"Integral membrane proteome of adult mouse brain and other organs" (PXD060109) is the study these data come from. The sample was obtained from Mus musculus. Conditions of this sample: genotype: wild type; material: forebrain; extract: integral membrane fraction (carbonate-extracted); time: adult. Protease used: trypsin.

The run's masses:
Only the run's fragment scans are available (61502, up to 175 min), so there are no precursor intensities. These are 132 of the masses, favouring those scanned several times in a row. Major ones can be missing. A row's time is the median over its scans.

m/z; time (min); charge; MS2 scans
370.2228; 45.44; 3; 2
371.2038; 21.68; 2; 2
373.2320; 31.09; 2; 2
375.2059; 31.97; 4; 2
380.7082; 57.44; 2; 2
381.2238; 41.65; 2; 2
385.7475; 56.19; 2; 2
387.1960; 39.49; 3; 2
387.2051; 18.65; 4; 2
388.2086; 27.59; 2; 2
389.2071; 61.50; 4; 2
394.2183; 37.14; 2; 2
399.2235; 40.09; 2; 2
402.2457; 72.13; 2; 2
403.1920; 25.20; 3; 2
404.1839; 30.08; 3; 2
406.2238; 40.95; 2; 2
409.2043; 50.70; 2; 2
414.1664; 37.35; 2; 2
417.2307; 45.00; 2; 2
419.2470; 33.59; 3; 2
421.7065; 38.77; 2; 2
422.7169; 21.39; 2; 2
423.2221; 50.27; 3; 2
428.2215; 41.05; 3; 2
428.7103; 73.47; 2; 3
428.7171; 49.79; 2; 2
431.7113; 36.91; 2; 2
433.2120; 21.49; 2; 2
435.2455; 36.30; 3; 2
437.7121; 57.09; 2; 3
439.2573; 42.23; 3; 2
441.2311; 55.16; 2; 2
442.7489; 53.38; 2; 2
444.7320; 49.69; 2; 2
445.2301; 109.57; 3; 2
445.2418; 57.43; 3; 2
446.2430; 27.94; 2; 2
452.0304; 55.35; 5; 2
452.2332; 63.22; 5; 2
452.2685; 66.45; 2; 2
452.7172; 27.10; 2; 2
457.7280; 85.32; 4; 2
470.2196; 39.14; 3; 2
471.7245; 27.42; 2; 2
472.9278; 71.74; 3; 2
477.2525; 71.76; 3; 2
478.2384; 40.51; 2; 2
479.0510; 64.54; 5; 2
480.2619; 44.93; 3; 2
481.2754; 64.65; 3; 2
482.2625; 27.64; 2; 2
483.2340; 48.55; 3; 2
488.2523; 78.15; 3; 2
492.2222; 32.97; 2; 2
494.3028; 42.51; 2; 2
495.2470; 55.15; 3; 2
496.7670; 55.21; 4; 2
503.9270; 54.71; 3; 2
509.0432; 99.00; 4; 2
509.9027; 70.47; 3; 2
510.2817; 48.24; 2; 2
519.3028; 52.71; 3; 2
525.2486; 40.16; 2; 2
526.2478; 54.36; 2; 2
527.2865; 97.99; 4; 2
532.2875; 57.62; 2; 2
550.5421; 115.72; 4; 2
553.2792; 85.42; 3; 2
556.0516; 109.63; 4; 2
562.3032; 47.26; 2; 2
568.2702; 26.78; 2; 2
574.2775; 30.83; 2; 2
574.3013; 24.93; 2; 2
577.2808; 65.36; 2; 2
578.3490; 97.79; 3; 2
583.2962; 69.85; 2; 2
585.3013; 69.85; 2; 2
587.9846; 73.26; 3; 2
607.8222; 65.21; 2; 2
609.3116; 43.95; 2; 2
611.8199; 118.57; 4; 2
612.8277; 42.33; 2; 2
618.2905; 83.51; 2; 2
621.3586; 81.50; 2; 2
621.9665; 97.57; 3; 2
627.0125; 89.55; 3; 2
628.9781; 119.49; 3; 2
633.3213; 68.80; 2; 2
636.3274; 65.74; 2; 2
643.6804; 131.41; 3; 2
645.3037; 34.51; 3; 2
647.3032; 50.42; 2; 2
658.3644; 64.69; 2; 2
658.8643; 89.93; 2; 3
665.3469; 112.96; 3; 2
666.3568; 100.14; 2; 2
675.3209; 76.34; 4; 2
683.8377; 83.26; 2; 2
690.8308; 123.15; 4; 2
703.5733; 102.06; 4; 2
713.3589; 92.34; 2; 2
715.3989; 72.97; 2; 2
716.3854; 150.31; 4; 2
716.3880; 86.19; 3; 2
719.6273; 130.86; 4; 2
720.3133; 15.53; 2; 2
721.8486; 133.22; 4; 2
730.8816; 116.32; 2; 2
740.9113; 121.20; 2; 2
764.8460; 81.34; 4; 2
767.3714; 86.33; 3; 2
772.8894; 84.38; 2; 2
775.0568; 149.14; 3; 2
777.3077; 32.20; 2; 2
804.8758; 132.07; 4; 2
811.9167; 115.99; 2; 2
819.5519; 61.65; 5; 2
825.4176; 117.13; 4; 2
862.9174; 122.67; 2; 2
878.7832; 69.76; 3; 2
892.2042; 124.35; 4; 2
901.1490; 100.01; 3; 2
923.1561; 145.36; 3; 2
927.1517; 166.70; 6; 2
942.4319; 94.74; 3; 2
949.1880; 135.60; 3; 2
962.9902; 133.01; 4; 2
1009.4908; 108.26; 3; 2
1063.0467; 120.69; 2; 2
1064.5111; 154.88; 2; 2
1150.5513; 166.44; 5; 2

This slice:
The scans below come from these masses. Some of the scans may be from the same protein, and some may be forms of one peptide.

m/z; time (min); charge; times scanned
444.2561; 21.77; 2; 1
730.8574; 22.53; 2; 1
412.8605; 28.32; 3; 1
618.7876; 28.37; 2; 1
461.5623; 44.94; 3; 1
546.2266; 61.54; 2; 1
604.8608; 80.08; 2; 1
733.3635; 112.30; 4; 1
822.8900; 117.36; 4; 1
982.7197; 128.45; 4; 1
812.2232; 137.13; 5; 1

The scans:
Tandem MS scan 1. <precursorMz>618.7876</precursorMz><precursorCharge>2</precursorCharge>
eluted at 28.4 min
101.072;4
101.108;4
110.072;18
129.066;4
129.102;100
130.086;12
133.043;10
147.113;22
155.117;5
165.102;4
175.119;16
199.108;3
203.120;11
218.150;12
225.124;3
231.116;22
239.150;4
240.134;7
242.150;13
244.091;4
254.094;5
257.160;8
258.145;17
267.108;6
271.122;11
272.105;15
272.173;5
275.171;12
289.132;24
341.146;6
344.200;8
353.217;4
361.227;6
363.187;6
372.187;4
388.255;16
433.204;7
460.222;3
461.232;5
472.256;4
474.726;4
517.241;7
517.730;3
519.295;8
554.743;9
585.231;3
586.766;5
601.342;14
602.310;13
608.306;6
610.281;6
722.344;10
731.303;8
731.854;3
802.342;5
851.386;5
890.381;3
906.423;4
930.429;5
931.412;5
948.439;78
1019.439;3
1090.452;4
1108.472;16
ID: KC[Carbamidomethyl]PENFNEAK
Confidence: 99%
Protein: Metabotropic glutamate receptor 3 (Grm3, Q9QYS2) (or a close relative)
Fragment ions: 101.108 is a1 | 129.102 is y1-H2O | 130.086 is y1-NH3 | 133.043 is imm(C(cam)) | 147.113 is y1 | 218.150 is y2 | 271.122 is b2-H2O | 272.105 is b2-NH3 | 289.132 is b2 | 341.146 is int. PEN | 461.232 is y4 | 474.726 is y8^2+ | 554.743 is y9^2+ | 608.306 is y5 | 610.281 is p-NH3^2+ | 722.344 is y6 | 731.303 is int. PENFNE | 851.386 is y7 | 890.381 is b7 | 930.429 is y8-H2O | 931.412 is y8-NH3 | 948.439 is y8 | 1090.452 is b9 | 1108.472 is y9

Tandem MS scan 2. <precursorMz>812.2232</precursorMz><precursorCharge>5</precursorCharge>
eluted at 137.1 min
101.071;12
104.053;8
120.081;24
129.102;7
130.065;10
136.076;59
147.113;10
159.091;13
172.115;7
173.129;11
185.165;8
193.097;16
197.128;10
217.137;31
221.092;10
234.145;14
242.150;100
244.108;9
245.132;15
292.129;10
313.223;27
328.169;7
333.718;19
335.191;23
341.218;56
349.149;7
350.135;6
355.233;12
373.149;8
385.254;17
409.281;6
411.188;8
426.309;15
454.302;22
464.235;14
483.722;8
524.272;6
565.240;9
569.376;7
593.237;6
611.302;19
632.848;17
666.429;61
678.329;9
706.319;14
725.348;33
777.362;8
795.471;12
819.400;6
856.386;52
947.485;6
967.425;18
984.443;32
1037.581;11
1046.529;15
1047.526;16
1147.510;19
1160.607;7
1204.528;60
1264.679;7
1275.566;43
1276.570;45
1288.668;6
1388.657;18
ID: MLTVGGFYGLHESDLDKVFHLPTTTFIGGQEPALPLR
Confidence: 60%
Protein: a variant or close relative of 2-oxoglutarate dehydrogenase complex component E1 (Ogdh, Q60597), if the peptide is right
Fragment ions: 101.071 is imm(Q) | 104.053 is imm(M) | 120.081 is imm(F) | 136.076 is imm(Y) | 217.137 is a2 | 245.132 is b2 | 328.169 is b3-H2O | 333.718 is y6^2+ | 385.254 is y3 | 569.376 is y5 | 666.429 is y6 | 795.471 is y7 | 1037.581 is y10
Another precursor seems to contribute: GALVLGYEGWLAGYQMNFETSK, 3+, precursor 812.06. Ions: 147.113 is y1 | 234.145 is y2 | 242.150 is b3 | 335.191 is y3 | 341.218 is b4 | 454.302 is b5 | 464.235 is y4 | 611.302 is y5 | 725.348 is y6 | 856.386 is y7 | 984.443 is y8 | 1046.529 is b10 | 1147.510 is y9 | 1204.528 is y10 | 1275.566 is y11 | 1388.657 is y12

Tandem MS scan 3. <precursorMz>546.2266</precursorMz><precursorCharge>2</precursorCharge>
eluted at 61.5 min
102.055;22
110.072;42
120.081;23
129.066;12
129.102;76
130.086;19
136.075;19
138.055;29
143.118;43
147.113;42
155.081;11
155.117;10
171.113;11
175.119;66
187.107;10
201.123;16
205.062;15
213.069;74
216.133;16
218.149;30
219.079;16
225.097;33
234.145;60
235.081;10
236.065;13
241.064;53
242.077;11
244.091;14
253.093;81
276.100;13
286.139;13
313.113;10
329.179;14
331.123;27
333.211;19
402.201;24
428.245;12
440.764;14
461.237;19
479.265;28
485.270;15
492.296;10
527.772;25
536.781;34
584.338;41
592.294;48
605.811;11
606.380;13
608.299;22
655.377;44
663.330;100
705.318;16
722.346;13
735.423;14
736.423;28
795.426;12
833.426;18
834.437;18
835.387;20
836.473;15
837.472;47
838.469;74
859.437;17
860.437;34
Against scan 1, this peptide measures about 145.12 Da lighter. Shared peaks include scan 1's y1, y2, y4, y5 and y6.
ID: C[Pyro-carbamidomethyl]PENFNEAK
Confidence: 75%
Protein: Metabotropic glutamate receptor 3 (Grm3, Q9QYS2) (or a close relative), if the peptide is right
Fragment ions: 102.055 is imm(E) | 120.081 is imm(F) | 129.102 is y1-H2O | 130.086 is y1-NH3 | 147.113 is y1 | 201.123 is y2-NH3 | 213.069 is a2 | 218.149 is y2 | 241.064 is b2 | 329.179 is y3-H2O | 461.237 is y4 | 608.299 is y5 | 705.318 is y6-NH3 | 722.346 is y6

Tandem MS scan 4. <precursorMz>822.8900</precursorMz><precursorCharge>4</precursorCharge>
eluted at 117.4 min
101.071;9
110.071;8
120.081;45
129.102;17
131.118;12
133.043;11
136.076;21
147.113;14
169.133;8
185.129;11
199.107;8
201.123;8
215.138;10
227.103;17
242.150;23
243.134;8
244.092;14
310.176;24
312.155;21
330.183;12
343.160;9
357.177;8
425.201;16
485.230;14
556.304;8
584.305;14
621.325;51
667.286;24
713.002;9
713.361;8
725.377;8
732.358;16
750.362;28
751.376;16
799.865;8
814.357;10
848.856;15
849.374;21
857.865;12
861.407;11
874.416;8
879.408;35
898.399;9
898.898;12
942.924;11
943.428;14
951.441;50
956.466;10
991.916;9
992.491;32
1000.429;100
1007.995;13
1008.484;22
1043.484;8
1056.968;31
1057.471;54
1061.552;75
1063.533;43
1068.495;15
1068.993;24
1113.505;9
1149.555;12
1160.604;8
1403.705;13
ID: VTQREHS[Phospho]NEHVTESVADLLALEEPVDYK
Confidence: 55%
Also possible: VTQREHSNEHVTES[Phospho]VADLLALEEPVDYK 20%; VTQREHSNEHVT[Phospho]ESVADLLALEEPVDYK 15%
Protein: Sodium-dependent neutral amino acid transporter SLC6A17 (Slc6a17, Q8BJI1)
Fragment ions under the best match: 101.071 is imm(Q) | 110.071 is imm(H) | 129.102 is y1-H2O | 136.076 is imm(Y) | 147.113 is y1 | 185.129 is int. LA | 199.107 is int. EP-CO | 201.123 is b2 | 215.138 is int. LE-CO | 227.103 is int. EP | 243.134 is int. LE | 244.092 is int. NE | 310.176 is y2 | 312.155 is b3-NH3 | 425.201 is y3 | 621.325 is y5 | 667.286 is b17^3+ | 732.358 is y6-H2O | 750.362 is y6 | 751.376 is b6 | 814.357 is b13^2+ | 848.856 is b14-H2O^2+ | 857.865 is b14^2+ | 861.407 is y7-H2O | 879.408 is y7 | 898.399 is b15-H2O^2+ | 898.898 is b15-H2O^2+ M+1 | 942.924 is b16^2+ | 943.428 is b16^2+ M+1 | 951.441 is b17-H3PO4^2+ | 991.916 is b17-NH3^2+ | 992.491 is y8 | 1000.429 is b17^2+ | 1007.995 is b18-H3PO4^2+ | 1056.968 is b18^2+ | 1057.471 is b18^2+ M+1 | 1063.533 is y9 | 1113.505 is b19^2+

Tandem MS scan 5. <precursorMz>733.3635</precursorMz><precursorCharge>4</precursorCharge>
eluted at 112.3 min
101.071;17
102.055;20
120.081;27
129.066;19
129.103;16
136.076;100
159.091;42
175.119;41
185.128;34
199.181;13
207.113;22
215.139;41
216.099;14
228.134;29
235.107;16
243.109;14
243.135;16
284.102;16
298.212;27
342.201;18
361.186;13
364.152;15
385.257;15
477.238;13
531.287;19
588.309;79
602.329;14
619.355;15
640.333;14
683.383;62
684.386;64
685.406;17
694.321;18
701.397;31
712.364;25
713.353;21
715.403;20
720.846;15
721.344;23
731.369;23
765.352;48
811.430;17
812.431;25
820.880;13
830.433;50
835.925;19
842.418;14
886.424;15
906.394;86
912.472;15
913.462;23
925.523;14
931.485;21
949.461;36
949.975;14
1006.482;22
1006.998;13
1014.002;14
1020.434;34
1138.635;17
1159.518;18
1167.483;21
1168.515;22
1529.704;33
ID: YAELLVSQGVVNQPEYEEEISKYDK
Confidence: 90%
Protein: 2-oxoglutarate dehydrogenase complex component E1 (Ogdh, Q60597)
Fragment ions: 101.071 is imm(Q) | 102.055 is imm(E) | 129.103 is y1-H2O | 136.076 is imm(Y) | 207.113 is a2 | 235.107 is b2 | 364.152 is b3 | 477.238 is b4 | 640.333 is y5 | 765.352 is y12^2+ | 820.880 is y13-NH3^2+ | 886.424 is y14^2+ | 1014.002 is y17^2+ | 1529.704 is y12

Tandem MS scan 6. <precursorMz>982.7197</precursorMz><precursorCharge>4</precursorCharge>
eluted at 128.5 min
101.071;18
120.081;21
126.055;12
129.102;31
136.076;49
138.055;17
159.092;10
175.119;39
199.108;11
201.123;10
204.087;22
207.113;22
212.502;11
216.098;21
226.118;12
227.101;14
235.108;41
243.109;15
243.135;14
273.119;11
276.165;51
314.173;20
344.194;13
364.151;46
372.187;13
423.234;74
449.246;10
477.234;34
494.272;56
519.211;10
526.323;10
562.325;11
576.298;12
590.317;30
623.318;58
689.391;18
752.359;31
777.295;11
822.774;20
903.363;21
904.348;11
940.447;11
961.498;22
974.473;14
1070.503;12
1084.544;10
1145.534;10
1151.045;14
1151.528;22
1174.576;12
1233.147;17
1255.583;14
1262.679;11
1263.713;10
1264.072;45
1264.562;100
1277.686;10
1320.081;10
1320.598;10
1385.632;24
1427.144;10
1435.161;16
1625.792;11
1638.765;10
Against scan 5, the neutral mass is about 997.42 Da heavier. The peaks in common include scan 5's b2, b3 and b4. Shifted by that mass, divided by the ion's charge: scan 5's y12^2+ to 1264.072 (y20^2+ here).
ID: YAELLVSQGVVNQPEYEEEISKYDKIC[Trioxidation]EEAFTR
Confidence: 90%
Protein: 2-oxoglutarate dehydrogenase complex component E1 (Ogdh, Q60597)
Fragment ions: 101.071 is imm(Q) | 120.081 is imm(F) | 136.076 is imm(Y) | 175.119 is y1 | 199.108 is int. PE-CO | 201.123 is int. IS | 207.113 is a2 | 216.098 is int. SQ | 226.118 is int. QP | 227.101 is int. PE | 235.108 is b2 | 243.109 is int. NQ | 243.135 is int. EL | 273.119 is int. SQG | 276.165 is y2 | 314.173 is int. AEL | 364.151 is b3 | 372.187 is int. VSQG | 423.234 is y3 | 477.234 is b4 | 494.272 is y4 | 519.211 is int. PEYE | 562.325 is a5 | 590.317 is b5 | 623.318 is y5 | 689.391 is b6 | 752.359 is y6 | 777.295 is int. PEYEEE | 940.447 is y15^2+ | 961.498 is b9 | 1145.534 is b29^3+ | 1264.072 is y20^2+

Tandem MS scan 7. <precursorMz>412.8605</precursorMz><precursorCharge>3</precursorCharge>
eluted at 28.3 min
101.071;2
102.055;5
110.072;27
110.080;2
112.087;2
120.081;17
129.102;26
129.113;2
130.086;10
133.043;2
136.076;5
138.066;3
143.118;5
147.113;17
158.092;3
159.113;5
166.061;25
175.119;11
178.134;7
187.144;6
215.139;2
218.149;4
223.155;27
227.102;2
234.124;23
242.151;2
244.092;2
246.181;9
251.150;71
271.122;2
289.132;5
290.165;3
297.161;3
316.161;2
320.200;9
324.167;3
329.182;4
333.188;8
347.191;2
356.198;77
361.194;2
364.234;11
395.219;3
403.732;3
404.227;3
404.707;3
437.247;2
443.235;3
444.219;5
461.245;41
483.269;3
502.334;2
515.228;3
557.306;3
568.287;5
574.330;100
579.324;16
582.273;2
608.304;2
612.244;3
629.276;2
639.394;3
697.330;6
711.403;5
The same neutral mass as scan 1, at another charge and at about the same time. Shared peaks include that scan's b2, y1, y2 and y5.
ID: KC[Carbamidomethyl]PENFNEAK
Confidence: 90%
Protein: Metabotropic glutamate receptor 3 (Grm3, Q9QYS2) (or a close relative)
Fragment ions: 102.055 is imm(E) | 120.081 is imm(F) | 129.102 is y1-H2O | 130.086 is y1-NH3 | 133.043 is imm(C(cam)) | 147.113 is y1 | 218.149 is y2 | 271.122 is b2-H2O | 289.132 is b2 | 329.182 is y3-H2O | 347.191 is y3 | 515.228 is b4 | 608.304 is y5 | 612.244 is b5-NH3 | 629.276 is b5

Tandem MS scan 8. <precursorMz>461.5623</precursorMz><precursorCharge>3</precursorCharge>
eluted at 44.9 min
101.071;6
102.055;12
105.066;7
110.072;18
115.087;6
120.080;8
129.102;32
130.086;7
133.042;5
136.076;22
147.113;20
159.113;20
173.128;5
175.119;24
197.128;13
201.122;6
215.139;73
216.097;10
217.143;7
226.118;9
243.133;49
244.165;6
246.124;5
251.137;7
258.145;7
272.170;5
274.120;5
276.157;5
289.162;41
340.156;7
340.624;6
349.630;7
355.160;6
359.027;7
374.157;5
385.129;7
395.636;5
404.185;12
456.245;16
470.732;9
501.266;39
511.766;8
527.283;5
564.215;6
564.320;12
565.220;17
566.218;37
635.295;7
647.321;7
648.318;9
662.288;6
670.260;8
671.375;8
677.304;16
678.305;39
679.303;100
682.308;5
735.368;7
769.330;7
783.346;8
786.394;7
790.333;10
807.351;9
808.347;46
ID: LSC[Carbamidomethyl]HVDAVPQEK
Confidence: 99%
Protein: MAM domain-containing glycosylphosphatidylinositol anchor protein 1 (Mdga1, Q0PMG2)
Fragment ions: 101.071 is imm(Q) | 102.055 is imm(E) | 110.072 is imm(H) | 129.102 is y1-H2O | 130.086 is y1-NH3 | 133.042 is imm(C(cam)) | 147.113 is y1 | 173.128 is a2 | 201.122 is b2 | 251.137 is y4^2+ | 258.145 is y2-H2O | 276.157 is y2 | 501.266 is y4 | 511.766 is y9^2+ | 635.295 is y11^2+ | 671.375 is y6 | 783.346 is b7 | 786.394 is y7

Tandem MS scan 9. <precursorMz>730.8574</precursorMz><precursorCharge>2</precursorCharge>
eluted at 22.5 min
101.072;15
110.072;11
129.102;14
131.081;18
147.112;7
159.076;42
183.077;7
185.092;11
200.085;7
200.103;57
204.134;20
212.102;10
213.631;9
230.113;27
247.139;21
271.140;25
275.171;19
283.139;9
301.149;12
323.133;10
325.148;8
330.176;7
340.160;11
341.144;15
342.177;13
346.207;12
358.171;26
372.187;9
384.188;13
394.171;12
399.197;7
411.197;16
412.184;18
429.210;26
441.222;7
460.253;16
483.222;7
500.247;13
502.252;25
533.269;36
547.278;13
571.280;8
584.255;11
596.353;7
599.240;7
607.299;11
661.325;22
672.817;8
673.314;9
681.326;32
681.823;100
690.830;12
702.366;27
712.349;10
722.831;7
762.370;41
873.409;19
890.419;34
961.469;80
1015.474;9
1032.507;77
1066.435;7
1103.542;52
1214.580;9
ID: SAAQAAAQTNSNAAGK
Confidence: 99%
Protein: SERPINE1 mRNA-binding protein 1 (Serbp1, Q9CY58)
Fragment ions: 101.072 is imm(Q) | 129.102 is y1-H2O | 131.081 is a2 | 147.112 is y1 | 159.076 is b2 | 200.103 is int. AQ | 204.134 is y2 | 212.102 is b3-H2O | 230.113 is b3 | 271.140 is int. AAQ | 275.171 is y3 | 283.139 is int. AQT-H2O | 301.149 is int. AQT | 330.176 is a4 | 340.160 is b4-H2O | 341.144 is b4-NH3 | 342.177 is int. AAQA | 346.207 is y4 | 358.171 is b4 | 372.187 is int. AAQT | 411.197 is b5-H2O | 412.184 is b5-NH3 | 429.210 is b5 | 460.253 is y5 | 483.222 is b6-NH3 | 500.247 is b6 | 547.278 is y6 | 571.280 is b7 | 607.299 is y13-H2O^2+ | 661.325 is y7 | 681.326 is b8-H2O | 762.370 is y8 | 873.409 is y9-NH3 | 961.469 is y10 | 1015.474 is y11-NH3 | 1032.507 is y11 | 1103.542 is y12 | 1214.580 is y13-NH3

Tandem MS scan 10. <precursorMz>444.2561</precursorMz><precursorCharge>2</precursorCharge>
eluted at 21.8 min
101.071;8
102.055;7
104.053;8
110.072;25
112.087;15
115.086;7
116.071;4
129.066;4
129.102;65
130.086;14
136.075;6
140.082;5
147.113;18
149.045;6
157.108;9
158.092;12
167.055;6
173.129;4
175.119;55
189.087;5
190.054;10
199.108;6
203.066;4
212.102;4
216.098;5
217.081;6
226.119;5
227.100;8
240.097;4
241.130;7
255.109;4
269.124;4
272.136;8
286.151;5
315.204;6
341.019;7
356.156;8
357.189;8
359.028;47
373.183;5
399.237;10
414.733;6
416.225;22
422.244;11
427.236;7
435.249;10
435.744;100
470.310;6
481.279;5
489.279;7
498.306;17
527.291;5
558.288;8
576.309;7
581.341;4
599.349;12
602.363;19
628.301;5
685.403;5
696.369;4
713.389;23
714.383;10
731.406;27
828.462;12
ID: RELVTNR
Confidence: 99%
Protein: 2-oxoglutarate dehydrogenase complex component E1 (Ogdh, Q60597)
Fragment ions: 102.055 is imm(E) | 112.087 is imm(R-NH3) | 157.108 is y1-H2O | 158.092 is y1-NH3 | 175.119 is y1 | 216.098 is int. TN | 269.124 is b2-NH3 | 272.136 is y2-NH3 | 286.151 is b2 | 373.183 is y3-NH3 | 399.237 is b3 | 435.249 is p-H2O^2+ | 435.744 is p-NH3^2+ | 470.310 is a4 | 481.279 is b4-NH3 | 489.279 is y4 | 498.306 is b4 | 581.341 is b5-H2O | 599.349 is b5 | 602.363 is y5 | 685.403 is a6 | 696.369 is b6-NH3 | 713.389 is b6 | 714.383 is y6-NH3 | 731.406 is y6

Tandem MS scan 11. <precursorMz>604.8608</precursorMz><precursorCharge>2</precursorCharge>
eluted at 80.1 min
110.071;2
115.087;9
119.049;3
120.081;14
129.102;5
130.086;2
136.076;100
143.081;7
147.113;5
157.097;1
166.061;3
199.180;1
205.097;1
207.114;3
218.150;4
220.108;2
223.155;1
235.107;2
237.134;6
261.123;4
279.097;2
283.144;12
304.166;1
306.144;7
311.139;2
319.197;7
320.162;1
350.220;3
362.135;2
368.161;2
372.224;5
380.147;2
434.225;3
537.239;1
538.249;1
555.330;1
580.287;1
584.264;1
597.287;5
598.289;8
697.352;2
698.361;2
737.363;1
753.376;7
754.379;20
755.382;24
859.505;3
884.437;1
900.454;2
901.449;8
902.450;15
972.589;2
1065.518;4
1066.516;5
ID: VHIVLFQPQK
Confidence: 90%
Protein: Metabotropic glutamate receptor 3 (Grm3, Q9QYS2)
Fragment ions: 110.071 is imm(H) | 120.081 is imm(F) | 129.102 is y1-H2O | 130.086 is y1-NH3 | 147.113 is y1 | 237.134 is b2 | 350.220 is b3 | 372.224 is y3 | 555.330 is y9^2+ | 859.505 is y7 | 972.589 is y8
Another precursor seems to contribute: AAYFGVYDTAK, 2+, precursor 603.30. Ions: 143.081 is b2 | 218.150 is y2 | 306.144 is b3 | 319.197 is y3 | 434.225 is y4 | 597.287 is y5 | 753.376 is y7

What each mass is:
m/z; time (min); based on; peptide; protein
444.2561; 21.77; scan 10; RELVTNR; Ogdh
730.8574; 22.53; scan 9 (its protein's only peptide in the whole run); SAAQAAAQTNSNAAGK; Serbp1 (rests on one peptide)
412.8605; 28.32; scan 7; KC[Carbamidomethyl]PENFNEAK; Grm3 (or a close relative)
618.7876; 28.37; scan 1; KC[Carbamidomethyl]PENFNEAK; Grm3 (or a close relative)
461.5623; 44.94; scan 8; LSC[Carbamidomethyl]HVDAVPQEK; Mdga1
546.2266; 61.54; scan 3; C[Pyro-carbamidomethyl]PENFNEAK (uncertain); Grm3 (or a close relative), if the peptide is right
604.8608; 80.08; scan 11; VHIVLFQPQK; Grm3
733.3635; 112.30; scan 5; YAELLVSQGVVNQPEYEEEISKYDK; Ogdh
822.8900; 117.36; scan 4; VTQREHS[Phospho]NEHVTESVADLLALEEPVDYK (site uncertain); Slc6a17
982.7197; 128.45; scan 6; YAELLVSQGVVNQPEYEEEISKYDKIC[Trioxidation]EEAFTR; Ogdh
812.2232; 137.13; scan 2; MLTVGGFYGLHESDLDKVFHLPTTTFIGGQEPALPLR (uncertain); a variant or close relative of Ogdh, if the peptide is right

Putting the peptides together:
- Scans 1, 7 and 11: 2 peptides of Metabotropic glutamate receptor 3 (Grm3, Q9QYS2). These scans cover residues 760-769 and 823-832 of its 879 residues. 1 of the peptides could also come from a close relative. Scan 3 may belong here too.
- Scans 5, 6 and 10: 3 peptides of 2-oxoglutarate dehydrogenase complex component E1 (Ogdh, Q60597). These scans cover residues 540-572 and 643-649 of its 1023 residues. Scan 2 may belong here too.